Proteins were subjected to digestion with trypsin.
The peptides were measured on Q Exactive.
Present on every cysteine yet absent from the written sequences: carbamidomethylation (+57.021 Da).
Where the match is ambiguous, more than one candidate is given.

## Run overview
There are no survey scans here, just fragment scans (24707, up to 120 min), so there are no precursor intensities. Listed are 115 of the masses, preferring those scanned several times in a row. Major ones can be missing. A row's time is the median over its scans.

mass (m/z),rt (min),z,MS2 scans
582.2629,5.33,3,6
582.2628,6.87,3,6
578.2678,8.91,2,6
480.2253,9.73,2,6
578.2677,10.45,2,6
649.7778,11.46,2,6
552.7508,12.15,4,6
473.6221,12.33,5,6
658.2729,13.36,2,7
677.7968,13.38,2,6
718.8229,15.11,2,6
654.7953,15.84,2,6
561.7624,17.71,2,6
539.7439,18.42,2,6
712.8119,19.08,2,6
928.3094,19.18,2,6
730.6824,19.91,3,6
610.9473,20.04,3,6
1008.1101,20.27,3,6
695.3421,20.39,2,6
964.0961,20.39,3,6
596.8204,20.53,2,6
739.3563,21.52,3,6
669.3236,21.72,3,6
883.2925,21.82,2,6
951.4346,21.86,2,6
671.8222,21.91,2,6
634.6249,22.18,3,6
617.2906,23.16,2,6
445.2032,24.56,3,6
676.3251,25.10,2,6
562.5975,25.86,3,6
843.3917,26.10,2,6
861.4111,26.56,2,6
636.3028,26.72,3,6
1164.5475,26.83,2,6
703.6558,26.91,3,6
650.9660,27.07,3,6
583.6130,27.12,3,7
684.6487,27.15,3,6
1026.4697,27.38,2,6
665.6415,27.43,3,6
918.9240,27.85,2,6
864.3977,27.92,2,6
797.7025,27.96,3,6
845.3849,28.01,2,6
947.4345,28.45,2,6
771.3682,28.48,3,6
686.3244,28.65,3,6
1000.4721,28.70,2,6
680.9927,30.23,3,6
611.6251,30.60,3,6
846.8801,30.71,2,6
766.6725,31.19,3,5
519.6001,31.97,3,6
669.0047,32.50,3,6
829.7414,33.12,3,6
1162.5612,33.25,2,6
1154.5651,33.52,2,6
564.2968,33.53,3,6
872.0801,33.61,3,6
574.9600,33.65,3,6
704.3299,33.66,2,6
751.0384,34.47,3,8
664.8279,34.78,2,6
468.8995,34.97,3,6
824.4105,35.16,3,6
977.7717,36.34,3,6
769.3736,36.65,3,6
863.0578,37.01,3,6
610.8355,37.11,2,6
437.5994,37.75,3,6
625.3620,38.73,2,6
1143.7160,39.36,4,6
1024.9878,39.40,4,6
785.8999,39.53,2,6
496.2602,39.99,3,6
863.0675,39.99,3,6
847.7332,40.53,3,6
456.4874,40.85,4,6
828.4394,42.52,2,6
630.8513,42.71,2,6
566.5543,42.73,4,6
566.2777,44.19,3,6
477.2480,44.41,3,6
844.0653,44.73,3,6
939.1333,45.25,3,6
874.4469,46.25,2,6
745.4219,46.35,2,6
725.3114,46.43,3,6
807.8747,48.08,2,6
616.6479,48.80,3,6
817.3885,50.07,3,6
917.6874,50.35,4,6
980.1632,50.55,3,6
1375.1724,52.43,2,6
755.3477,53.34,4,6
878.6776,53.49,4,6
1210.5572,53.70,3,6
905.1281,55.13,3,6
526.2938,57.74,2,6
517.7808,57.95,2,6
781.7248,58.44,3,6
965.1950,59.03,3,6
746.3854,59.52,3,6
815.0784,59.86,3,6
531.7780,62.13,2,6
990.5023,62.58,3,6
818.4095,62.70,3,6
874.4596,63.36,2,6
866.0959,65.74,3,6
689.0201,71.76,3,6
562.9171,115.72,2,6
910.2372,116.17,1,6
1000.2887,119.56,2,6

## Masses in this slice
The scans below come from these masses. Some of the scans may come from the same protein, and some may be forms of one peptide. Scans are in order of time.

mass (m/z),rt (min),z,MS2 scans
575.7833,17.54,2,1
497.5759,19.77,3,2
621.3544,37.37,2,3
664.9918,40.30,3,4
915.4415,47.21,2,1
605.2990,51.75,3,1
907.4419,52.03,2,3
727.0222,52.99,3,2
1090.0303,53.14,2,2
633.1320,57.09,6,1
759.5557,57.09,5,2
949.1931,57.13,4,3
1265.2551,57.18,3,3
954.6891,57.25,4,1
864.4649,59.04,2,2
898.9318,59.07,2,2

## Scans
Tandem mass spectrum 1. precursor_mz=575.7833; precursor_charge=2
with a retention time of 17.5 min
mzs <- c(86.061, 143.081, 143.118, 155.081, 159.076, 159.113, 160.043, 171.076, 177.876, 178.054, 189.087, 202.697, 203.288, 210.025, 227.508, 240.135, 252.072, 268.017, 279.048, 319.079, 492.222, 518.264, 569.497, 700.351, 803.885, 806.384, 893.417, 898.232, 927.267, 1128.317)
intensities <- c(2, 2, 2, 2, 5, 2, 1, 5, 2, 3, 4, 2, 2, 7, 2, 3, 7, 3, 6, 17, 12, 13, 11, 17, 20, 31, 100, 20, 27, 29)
Possible identities:
1. ASVSSETQDVK: 0.65
Matched peaks:
m/z 159.076: b2
m/z 240.135: b3-18
m/z 806.384: y7
m/z 893.417: y8

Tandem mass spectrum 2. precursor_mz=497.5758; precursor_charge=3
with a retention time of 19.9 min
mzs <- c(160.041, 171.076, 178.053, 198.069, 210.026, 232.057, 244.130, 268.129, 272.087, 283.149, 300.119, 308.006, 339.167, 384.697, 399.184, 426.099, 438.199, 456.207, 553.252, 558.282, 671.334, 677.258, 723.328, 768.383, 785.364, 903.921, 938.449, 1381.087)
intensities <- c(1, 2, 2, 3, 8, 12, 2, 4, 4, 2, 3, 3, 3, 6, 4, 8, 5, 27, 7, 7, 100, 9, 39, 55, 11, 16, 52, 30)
Possible identities:
1. KSSPSPSPPPPSYY: 0.60
Matched peaks:
m/z 244.130: b5^2
m/z 384.697: b8^2
m/z 671.334: b7
m/z 723.328: y6
m/z 768.383: b8

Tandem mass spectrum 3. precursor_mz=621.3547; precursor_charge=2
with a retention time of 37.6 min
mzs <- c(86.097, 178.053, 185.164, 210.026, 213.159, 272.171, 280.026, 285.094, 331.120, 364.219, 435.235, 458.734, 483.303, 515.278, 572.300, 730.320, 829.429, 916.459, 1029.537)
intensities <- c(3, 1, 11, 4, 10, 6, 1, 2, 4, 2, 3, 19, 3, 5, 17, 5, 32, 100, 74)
Possible identities:
1. VLISGSIHYPR: 0.99
Matched peaks:
m/z 86.097: immonium L/I
m/z 185.164: a2
m/z 213.159: b2
m/z 272.171: y2
m/z 435.235: y3
m/z 458.734: y8^2
m/z 515.278: y9^2
m/z 829.429: y7
m/z 916.459: y8
m/z 1029.537: y9

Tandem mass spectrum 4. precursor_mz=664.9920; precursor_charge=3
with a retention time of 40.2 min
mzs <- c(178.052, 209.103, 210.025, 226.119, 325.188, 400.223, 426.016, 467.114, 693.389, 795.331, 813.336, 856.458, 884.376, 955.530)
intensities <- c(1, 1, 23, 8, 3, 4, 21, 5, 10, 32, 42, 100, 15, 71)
Possible identities:
1. AHGACGGTTPQVYFNTAIK: 0.90
Matched peaks:
m/z 209.103: b2
m/z 226.119: int. PQ
m/z 325.188: int. PQV
m/z 400.223: int. NTAI
m/z 693.389: y6
m/z 795.331: b9-18
m/z 813.336: b9
m/z 856.458: y7
m/z 955.530: y8

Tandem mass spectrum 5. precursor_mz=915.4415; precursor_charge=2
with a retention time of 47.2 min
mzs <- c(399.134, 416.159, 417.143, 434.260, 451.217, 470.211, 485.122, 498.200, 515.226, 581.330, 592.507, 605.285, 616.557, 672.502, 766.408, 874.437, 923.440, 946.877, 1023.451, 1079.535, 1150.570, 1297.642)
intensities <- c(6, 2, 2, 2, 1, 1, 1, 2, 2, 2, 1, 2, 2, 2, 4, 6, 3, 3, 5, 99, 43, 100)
Possible identities:
1. QGM(ox)TVFAPTDNAFSSLK: 0.90
Matched peaks:
m/z 416.159: b4-18
m/z 417.143: b4-17
m/z 434.260: y4
m/z 515.226: b5-18
m/z 581.330: y5
m/z 766.408: y7
m/z 1079.535: y10
m/z 1150.570: y11
m/z 1297.642: y12

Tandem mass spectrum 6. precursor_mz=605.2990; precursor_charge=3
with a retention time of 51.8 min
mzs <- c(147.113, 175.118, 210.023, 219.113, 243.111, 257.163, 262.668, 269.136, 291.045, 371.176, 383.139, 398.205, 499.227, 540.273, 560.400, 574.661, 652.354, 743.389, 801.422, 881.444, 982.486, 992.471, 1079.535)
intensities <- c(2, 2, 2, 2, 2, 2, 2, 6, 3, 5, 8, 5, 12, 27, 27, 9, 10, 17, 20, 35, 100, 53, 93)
Possible identities:
1. QGMTVFAPTDNAFSSLK: 0.90
Matched peaks:
m/z 147.113: y1
m/z 219.113: int. FA
m/z 499.227: b5-18
m/z 540.273: y10^2
m/z 881.444: y8
m/z 982.486: y9
m/z 1079.535: y10

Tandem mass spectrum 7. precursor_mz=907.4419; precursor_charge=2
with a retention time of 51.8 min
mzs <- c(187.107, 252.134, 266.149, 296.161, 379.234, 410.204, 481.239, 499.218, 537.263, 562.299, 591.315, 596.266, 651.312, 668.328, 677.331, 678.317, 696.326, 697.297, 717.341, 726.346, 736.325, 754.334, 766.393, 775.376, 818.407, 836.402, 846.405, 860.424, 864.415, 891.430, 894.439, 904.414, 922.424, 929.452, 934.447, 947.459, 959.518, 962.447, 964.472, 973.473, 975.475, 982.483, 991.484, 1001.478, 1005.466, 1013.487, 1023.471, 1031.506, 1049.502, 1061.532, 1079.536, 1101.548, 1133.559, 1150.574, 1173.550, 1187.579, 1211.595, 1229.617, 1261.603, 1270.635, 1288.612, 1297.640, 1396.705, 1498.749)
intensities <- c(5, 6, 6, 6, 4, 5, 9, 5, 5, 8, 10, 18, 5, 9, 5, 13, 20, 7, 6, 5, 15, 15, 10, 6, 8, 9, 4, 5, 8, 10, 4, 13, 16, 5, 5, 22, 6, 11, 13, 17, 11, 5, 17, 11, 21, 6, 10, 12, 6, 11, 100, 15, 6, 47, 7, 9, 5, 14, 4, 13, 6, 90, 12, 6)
Relative to scan 5, the neutral mass is about 16.00 Da lighter. The peaks in common include scan 5's y10, y11 and y12.
Possible identities:
1. QGMTVFAPTDNAFSSLK: 0.90
Matched peaks:
m/z 499.218: int. PTDNA
m/z 717.341: b7-18
m/z 864.415: y8-17
m/z 964.472: y9-18
m/z 982.483: y9
m/z 1061.532: y10-18
m/z 1079.536: y10
m/z 1150.574: y11
m/z 1297.640: y12
m/z 1396.705: y13

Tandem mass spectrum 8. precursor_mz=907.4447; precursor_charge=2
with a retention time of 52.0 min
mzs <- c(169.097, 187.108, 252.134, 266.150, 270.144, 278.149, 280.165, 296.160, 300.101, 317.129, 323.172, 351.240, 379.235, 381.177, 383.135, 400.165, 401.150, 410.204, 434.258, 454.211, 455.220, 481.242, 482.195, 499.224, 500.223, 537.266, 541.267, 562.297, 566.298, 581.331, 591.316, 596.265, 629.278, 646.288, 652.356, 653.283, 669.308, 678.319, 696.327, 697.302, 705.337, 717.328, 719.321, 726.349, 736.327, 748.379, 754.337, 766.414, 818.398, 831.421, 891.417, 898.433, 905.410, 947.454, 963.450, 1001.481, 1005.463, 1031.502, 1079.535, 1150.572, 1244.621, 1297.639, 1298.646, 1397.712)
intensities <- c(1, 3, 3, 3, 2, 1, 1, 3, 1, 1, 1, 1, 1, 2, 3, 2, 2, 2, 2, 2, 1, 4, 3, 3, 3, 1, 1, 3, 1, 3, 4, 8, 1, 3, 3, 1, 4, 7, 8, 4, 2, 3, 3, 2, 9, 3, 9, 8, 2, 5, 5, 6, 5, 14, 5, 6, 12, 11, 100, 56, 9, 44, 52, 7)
The same precursor as scan 7 and at about the same time. The peaks in common include that scan's y10, y11 and y12.
Possible identities:
1. QGMTVFAPTDNAFSSLK: 0.99
Matched peaks:
m/z 169.097: int. AP
m/z 252.134: int. APT-18
m/z 270.144: int. APT
m/z 300.101: b3-17
m/z 317.129: b3
m/z 400.165: b4-18
m/z 401.150: b4-17
m/z 434.258: y4
m/z 499.224: b5-18
m/z 500.223: b5-17
m/z 581.331: y5
m/z 652.356: y6
m/z 717.328: b7-18
m/z 766.414: y7
m/z 898.433: precursor-18^2
m/z 1079.535: y10
m/z 1150.572: y11
m/z 1297.639: y12
m/z 1298.646: y12 isotope

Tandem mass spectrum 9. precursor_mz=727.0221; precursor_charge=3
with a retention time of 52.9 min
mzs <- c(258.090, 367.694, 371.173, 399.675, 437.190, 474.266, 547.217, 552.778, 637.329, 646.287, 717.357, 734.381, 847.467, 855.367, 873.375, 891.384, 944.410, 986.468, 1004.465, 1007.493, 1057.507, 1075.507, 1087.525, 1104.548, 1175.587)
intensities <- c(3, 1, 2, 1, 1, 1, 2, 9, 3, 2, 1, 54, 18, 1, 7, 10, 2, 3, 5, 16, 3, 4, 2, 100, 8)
Possible identities:
1. LSCGEVTSGLAPCLPYLEGR: 0.99
Matched peaks:
m/z 258.090: int. PC
m/z 367.694: y6^2
m/z 371.173: int. PCL
m/z 474.266: y4
m/z 547.217: b5
m/z 552.778: y9^2
m/z 637.329: y5
m/z 646.287: b6
m/z 717.357: y6-17
m/z 734.381: y6
m/z 847.467: y7
m/z 873.375: b9-18
m/z 891.384: b9
m/z 1004.465: b10
m/z 1007.493: y8
m/z 1075.507: b11
m/z 1087.525: y9-17
m/z 1104.548: y9
m/z 1175.587: y10

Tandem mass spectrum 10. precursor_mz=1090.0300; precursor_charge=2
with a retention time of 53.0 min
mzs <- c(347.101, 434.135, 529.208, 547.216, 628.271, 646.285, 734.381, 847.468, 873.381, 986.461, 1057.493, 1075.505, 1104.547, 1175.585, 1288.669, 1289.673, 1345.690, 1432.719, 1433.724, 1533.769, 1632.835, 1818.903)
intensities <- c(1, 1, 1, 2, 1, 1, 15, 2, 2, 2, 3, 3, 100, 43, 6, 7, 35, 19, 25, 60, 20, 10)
Same neutral mass as scan 9, at another charge and at about the same time. Shared peaks include scan 9's b5, b6, b11, y6, y7, y9 and y10.
Possible identities:
1. LSCGEVTSGLAPCLPYLEGR: 0.99
Matched peaks:
m/z 347.101: int. CGE
m/z 434.135: int. SCGE
m/z 529.208: b5-18
m/z 547.216: b5
m/z 628.271: b6-18
m/z 646.285: b6
m/z 734.381: y6
m/z 847.468: y7
m/z 873.381: b9-18
m/z 986.461: b10-18
m/z 1057.493: b11-18
m/z 1075.505: b11
m/z 1104.547: y9
m/z 1175.585: y10
m/z 1288.669: y11
m/z 1289.673: y11 isotope
m/z 1345.690: y12
m/z 1432.719: y13
m/z 1433.724: y13 isotope
m/z 1533.769: y14
m/z 1632.835: y15

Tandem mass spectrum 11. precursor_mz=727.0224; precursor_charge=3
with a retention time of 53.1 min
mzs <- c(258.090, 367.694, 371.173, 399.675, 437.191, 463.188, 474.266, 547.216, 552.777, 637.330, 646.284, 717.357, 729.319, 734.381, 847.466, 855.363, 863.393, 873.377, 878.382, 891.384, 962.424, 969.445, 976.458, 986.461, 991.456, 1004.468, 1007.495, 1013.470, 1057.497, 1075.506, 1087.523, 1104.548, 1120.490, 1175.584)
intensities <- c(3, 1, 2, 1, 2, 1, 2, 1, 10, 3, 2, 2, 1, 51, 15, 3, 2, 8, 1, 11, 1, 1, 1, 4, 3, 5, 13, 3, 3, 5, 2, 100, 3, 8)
Same neutral mass as scan 10, at another charge and at about the same time. The peaks in common include that scan's b5, b6, b11, y6, y7, y9 and y10.
Possible identities:
1. LSCGEVTSGLAPCLPYLEGR: 0.99
Matched peaks:
m/z 258.090: int. PC
m/z 367.694: y6^2
m/z 371.173: int. PCL
m/z 474.266: y4
m/z 547.216: b5
m/z 552.777: y9^2
m/z 637.330: y5
m/z 646.284: b6
m/z 717.357: y6-17
m/z 729.319: b7-18
m/z 734.381: y6
m/z 847.466: y7
m/z 863.393: a9
m/z 873.377: b9-18
m/z 891.384: b9
m/z 986.461: b10-18
m/z 1004.468: b10
m/z 1007.495: y8
m/z 1057.497: b11-18
m/z 1075.506: b11
m/z 1087.523: y9-17
m/z 1104.548: y9
m/z 1175.584: y10

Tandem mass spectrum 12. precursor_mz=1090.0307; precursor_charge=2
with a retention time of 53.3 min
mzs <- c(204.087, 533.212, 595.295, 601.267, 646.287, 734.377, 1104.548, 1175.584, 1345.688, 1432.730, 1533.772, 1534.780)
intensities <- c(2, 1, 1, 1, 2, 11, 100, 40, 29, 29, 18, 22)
Same precursor as scan 10 and at about the same time. The peaks in common include scan 10's b6, y6, y9, y10, y12, y13 and y14.
Possible identities:
1. LSCGEVTSGLAPCLPYLEGR: 0.90
Matched peaks:
m/z 646.287: b6
m/z 734.377: y6
m/z 1104.548: y9
m/z 1175.584: y10
m/z 1345.688: y12
m/z 1432.730: y13
m/z 1533.772: y14
m/z 1534.780: y14 isotope

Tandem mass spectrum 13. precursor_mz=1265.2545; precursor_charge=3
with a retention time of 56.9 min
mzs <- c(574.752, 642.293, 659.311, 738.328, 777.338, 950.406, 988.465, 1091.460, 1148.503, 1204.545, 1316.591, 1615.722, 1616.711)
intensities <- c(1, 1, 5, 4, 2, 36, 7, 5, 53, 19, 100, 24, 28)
Possible identities:
1. DKEECTQSLIGLATCLPYVGGNAPAPTPDCCTGLK: 0.60
Matched peaks:
m/z 574.752: y10^2
m/z 738.328: y6
m/z 950.406: y8
m/z 1091.460: b9
m/z 1148.503: y10
m/z 1204.545: b10
m/z 1316.591: y12
m/z 1615.722: y16
m/z 1616.711: y16 isotope

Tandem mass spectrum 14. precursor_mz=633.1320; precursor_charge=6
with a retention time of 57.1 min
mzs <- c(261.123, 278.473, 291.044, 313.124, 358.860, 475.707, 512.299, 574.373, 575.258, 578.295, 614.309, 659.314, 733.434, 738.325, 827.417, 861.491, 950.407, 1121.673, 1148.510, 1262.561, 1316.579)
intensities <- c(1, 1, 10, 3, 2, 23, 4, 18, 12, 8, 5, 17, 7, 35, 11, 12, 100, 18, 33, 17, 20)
Possible identities:
1. DKEECTQSLIGLATCLPYVGGNAPAPTPDCCTGLK: 0.60
Matched peaks:
m/z 261.123: int. PY
m/z 475.707: y8^2
m/z 578.295: y5
m/z 738.325: y6
m/z 950.407: y8
m/z 1148.510: y10
m/z 1316.579: y12

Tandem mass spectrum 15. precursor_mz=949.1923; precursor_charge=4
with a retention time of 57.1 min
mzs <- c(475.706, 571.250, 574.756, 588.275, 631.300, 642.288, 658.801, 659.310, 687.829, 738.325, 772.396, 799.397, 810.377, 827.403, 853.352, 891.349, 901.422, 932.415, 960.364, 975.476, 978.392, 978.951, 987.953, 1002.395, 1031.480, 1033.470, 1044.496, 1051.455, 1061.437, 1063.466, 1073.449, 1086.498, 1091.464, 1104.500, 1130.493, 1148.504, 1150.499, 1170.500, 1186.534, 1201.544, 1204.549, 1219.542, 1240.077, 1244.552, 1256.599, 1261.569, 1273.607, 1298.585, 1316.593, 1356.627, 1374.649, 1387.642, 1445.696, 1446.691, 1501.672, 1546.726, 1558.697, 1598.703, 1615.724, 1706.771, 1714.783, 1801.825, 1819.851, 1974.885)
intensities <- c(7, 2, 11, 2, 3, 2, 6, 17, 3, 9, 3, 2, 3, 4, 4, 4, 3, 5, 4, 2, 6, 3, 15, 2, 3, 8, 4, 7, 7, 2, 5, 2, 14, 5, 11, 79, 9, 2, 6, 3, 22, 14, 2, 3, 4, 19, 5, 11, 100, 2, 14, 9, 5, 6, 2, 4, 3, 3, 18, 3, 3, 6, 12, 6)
Possible identities:
1. DKEECTQSLIGLATCLPYVGGNAPAPTPDCCTGLK: 0.99
Matched peaks:
m/z 475.706: y8^2
m/z 574.756: y10^2
m/z 588.275: int. PYVGGN
m/z 658.801: y12^2
m/z 687.829: b12^2
m/z 738.325: y6
m/z 853.352: y7
m/z 891.349: b7
m/z 901.422: b16-18^2
m/z 960.364: b8-18
m/z 978.951: y19-18^2
m/z 987.953: y19^2
m/z 1031.480: b18-18^2
m/z 1044.496: y20^2
m/z 1051.455: y9
m/z 1063.466: a9
m/z 1073.449: b9-18
m/z 1091.464: b9
m/z 1130.493: y10-18
m/z 1148.504: y10
m/z 1186.534: b10-18
m/z 1204.549: b10
m/z 1219.542: y11
m/z 1244.552: b11-17
m/z 1261.569: b11
m/z 1298.585: y12-18
m/z 1316.593: y12
m/z 1374.649: b12
m/z 1387.642: y13
m/z 1445.696: b13
m/z 1446.691: b13 isotope
m/z 1501.672: y14
m/z 1546.726: b14
m/z 1558.697: y15
m/z 1598.703: y16-17
m/z 1615.724: y16
m/z 1706.771: b15
m/z 1714.783: y17
m/z 1801.825: b16-18
m/z 1819.851: b16
m/z 1974.885: y19

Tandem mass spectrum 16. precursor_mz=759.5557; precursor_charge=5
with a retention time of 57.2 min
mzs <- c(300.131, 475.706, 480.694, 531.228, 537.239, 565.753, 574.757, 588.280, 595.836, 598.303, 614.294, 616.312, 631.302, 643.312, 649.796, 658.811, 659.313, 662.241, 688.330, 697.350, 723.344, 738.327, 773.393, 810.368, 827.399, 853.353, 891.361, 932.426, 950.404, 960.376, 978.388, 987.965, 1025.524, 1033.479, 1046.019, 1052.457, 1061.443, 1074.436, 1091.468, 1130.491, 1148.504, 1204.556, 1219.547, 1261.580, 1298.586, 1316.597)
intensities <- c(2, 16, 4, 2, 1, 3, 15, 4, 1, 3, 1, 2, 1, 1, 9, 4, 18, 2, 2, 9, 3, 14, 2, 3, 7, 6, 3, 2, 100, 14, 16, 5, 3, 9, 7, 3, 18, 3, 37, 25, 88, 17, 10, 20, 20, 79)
Same neutral mass as scan 15, in a different charge state and at about the same time. The peaks in common include scan 15's y7, y8^2, y10, y10^2, y11, y12, y12^2 and y19^2.
Possible identities:
1. DKEECTQSLIGLATCLPYVGGNAPAPTPDCCTGLK: 0.90
Matched peaks:
m/z 300.131: int. GGNA
m/z 475.706: y8^2
m/z 480.694: b8-18^2
m/z 537.239: b9-18^2
m/z 565.753: y10-18^2
m/z 574.757: y10^2
m/z 588.280: int. PYVGGN
m/z 631.302: b11^2
m/z 649.796: y12-18^2
m/z 658.811: y12^2
m/z 662.241: b5
m/z 723.344: b13^2
m/z 738.327: y6
m/z 853.353: y7
m/z 891.361: b7
m/z 950.404: y8
m/z 960.376: b8-18
m/z 978.388: b8
m/z 987.965: y19^2
m/z 1074.436: b9-17
m/z 1091.468: b9
m/z 1130.491: y10-18
m/z 1148.504: y10
m/z 1204.556: b10
m/z 1219.547: y11
m/z 1261.580: b11
m/z 1298.586: y12-18
m/z 1316.597: y12

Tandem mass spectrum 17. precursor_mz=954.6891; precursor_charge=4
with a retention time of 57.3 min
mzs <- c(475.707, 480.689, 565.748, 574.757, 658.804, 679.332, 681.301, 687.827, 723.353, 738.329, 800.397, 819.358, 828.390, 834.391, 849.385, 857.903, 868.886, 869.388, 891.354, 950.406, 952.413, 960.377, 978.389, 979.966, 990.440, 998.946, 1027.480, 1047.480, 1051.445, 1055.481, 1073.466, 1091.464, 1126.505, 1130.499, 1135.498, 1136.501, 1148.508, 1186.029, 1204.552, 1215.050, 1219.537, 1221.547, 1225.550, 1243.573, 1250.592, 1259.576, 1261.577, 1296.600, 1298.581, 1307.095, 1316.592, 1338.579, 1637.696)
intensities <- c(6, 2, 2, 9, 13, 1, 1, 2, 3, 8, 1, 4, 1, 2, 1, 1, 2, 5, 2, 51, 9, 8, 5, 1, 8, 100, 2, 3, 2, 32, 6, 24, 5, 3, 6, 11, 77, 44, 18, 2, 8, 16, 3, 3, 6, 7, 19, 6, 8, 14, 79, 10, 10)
Possible identities: not identified

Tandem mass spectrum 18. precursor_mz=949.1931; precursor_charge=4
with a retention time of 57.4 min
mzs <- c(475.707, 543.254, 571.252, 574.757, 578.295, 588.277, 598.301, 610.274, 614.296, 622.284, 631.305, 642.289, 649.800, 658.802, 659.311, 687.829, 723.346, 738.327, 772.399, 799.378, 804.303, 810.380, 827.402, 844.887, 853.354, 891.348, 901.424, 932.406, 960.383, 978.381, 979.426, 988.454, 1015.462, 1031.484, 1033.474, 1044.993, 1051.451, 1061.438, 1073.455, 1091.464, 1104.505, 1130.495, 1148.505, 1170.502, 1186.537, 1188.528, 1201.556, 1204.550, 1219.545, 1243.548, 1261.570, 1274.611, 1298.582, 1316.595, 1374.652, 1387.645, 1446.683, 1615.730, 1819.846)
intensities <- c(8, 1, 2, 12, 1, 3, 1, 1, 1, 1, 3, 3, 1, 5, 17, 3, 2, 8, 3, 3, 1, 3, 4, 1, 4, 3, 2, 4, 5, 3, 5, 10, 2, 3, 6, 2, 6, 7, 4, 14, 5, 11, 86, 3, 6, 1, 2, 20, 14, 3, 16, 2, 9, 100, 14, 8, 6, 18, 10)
The same neutral mass as scan 16, in a different charge state and at about the same time. Shared peaks include scan 16's y6, y7, y8^2, y10, y10^2, y11, y12 and y12^2.
Possible identities:
1. DKEECTQSLIGLATCLPYVGGNAPAPTPDCCTGLK: 0.99
Matched peaks:
m/z 475.707: y8^2
m/z 574.757: y10^2
m/z 578.295: y5
m/z 588.277: int. PYVGGN
m/z 610.274: y11^2
m/z 622.284: b11-18^2
m/z 649.800: y12-18^2
m/z 658.802: y12^2
m/z 687.829: b12^2
m/z 723.346: b13^2
m/z 738.327: y6
m/z 844.887: b15-18^2
m/z 853.354: y7
m/z 891.348: b7
m/z 901.424: b16-18^2
m/z 978.381: b8
m/z 1031.484: b18-18^2
m/z 1051.451: y9
m/z 1073.455: b9-18
m/z 1091.464: b9
m/z 1130.495: y10-18
m/z 1148.505: y10
m/z 1186.537: b10-18
m/z 1204.550: b10
m/z 1219.545: y11
m/z 1243.548: b11-18
m/z 1261.570: b11
m/z 1298.582: y12-18
m/z 1316.595: y12
m/z 1374.652: b12
m/z 1615.730: y16
m/z 1819.846: b16

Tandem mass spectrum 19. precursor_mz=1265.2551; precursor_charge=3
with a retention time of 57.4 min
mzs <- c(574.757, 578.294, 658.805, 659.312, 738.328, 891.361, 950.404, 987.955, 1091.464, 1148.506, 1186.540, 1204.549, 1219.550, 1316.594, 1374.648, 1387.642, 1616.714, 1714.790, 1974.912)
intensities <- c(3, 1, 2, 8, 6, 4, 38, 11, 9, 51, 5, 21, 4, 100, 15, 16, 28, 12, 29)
Same neutral mass as scan 18, in a different charge state and at about the same time. Shared peaks include that scan's b12, y5, y6, y10, y10^2, y11, y12 and y12^2.
Possible identities:
1. DKEECTQSLIGLATCLPYVGGNAPAPTPDCCTGLK: 0.90
Matched peaks:
m/z 574.757: y10^2
m/z 578.294: y5
m/z 658.805: y12^2
m/z 738.328: y6
m/z 891.361: b7
m/z 950.404: y8
m/z 987.955: y19^2
m/z 1091.464: b9
m/z 1148.506: y10
m/z 1186.540: b10-18
m/z 1204.549: b10
m/z 1219.550: y11
m/z 1316.594: y12
m/z 1374.648: b12
m/z 1387.642: y13
m/z 1714.790: y17
m/z 1974.912: y19

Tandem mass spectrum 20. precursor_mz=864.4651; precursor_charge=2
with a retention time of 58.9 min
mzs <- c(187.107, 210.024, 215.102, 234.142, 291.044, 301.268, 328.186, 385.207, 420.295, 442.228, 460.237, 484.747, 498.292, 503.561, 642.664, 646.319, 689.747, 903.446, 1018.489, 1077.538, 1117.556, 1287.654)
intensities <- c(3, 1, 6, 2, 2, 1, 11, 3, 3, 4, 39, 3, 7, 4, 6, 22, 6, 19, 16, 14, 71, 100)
Possible identities:
1. DVIIGLVDTGVWPESK: 0.99
Matched peaks:
m/z 187.107: a2
m/z 215.102: b2
m/z 234.142: y2
m/z 328.186: b3
m/z 385.207: int. GLVD
m/z 442.228: y4-18
m/z 460.237: y4
m/z 498.292: b5
m/z 646.319: y5
m/z 903.446: y8
m/z 1018.489: y9
m/z 1117.556: y10
m/z 1287.654: y12

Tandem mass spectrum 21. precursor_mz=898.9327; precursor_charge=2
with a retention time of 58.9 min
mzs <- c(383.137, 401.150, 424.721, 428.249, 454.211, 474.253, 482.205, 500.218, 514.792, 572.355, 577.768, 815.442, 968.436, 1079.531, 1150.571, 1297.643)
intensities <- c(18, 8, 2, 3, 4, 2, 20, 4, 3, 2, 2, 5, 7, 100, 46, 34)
Relative to scan 7, the neutral mass is about 17.02 Da lighter. Recurring here: scan 7's y10, y11 and y12.
Possible identities:
1. (pyro)-QGMTVFAPTDNAFSSLK: 0.90
Matched peaks:
m/z 383.137: b4-18
m/z 401.150: b4
m/z 482.205: b5-18
m/z 500.218: b5
m/z 1079.531: y10
m/z 1150.571: y11
m/z 1297.643: y12

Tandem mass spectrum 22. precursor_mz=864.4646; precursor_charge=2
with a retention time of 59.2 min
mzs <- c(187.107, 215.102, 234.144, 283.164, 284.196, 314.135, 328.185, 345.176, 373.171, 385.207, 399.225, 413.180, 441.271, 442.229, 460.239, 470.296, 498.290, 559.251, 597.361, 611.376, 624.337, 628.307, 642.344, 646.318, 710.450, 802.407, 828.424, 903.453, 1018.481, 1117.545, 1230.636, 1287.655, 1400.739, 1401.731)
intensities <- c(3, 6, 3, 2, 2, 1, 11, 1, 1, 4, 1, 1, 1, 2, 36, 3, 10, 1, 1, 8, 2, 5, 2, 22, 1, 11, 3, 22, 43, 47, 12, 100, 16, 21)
Same precursor as scan 20 and at about the same time. Shared peaks include that scan's b5, y2, y4, y5, y8, y9, y10 and y12.
Possible identities:
1. DVIIGLVDTGVWPESK: 0.99
Matched peaks:
m/z 187.107: a2
m/z 215.102: b2
m/z 234.144: y2
m/z 284.196: int. IIG
m/z 314.135: int. PES
m/z 328.185: b3
m/z 345.176: y3-18
m/z 373.171: int. VDTG
m/z 385.207: int. GLVD
m/z 413.180: int. WPE
m/z 441.271: b4
m/z 442.229: y4-18
m/z 460.239: y4
m/z 470.296: a5
m/z 498.290: b5
m/z 611.376: b6
m/z 628.307: y5-18
m/z 646.318: y5
m/z 802.407: y7
m/z 903.453: y8
m/z 1018.481: y9
m/z 1117.545: y10
m/z 1230.636: y11
m/z 1287.655: y12
m/z 1400.739: y13
m/z 1401.731: y13 isotope

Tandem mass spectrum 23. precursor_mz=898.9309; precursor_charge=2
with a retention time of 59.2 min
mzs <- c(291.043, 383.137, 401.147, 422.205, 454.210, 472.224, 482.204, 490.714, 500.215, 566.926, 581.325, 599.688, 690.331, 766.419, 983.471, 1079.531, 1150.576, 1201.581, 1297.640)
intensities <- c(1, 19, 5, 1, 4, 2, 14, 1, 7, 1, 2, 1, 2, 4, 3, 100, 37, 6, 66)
The same precursor as scan 21 and at about the same time. Shared peaks include that scan's b4, b5, y10, y11 and y12.
Possible identities:
1. (pyro)-QGMTVFAPTDNAFSSLK: 0.90
Matched peaks:
m/z 383.137: b4-18
m/z 401.147: b4
m/z 482.204: b5-18
m/z 500.215: b5
m/z 581.325: y5
m/z 766.419: y7
m/z 1079.531: y10
m/z 1150.576: y11
m/z 1297.640: y12

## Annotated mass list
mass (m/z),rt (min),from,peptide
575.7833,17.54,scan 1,ASVSSETQDVK (uncertain)
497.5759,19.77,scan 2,KSSPSPSPPPPSYY (uncertain)
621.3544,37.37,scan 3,VLISGSIHYPR
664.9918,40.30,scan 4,AHGACGGTTPQVYFNTAIK
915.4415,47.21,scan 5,QGM(ox)TVFAPTDNAFSSLK
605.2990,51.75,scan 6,QGMTVFAPTDNAFSSLK
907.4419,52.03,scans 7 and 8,QGMTVFAPTDNAFSSLK
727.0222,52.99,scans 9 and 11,LSCGEVTSGLAPCLPYLEGR
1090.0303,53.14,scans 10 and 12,LSCGEVTSGLAPCLPYLEGR
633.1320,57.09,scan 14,DKEECTQSLIGLATCLPYVGGNAPAPTPDCCTGLK (uncertain)
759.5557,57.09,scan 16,DKEECTQSLIGLATCLPYVGGNAPAPTPDCCTGLK
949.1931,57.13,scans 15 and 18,DKEECTQSLIGLATCLPYVGGNAPAPTPDCCTGLK
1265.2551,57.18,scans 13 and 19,DKEECTQSLIGLATCLPYVGGNAPAPTPDCCTGLK
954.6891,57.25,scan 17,unknown
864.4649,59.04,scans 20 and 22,DVIIGLVDTGVWPESK
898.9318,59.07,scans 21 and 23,(pyro)-QGMTVFAPTDNAFSSLK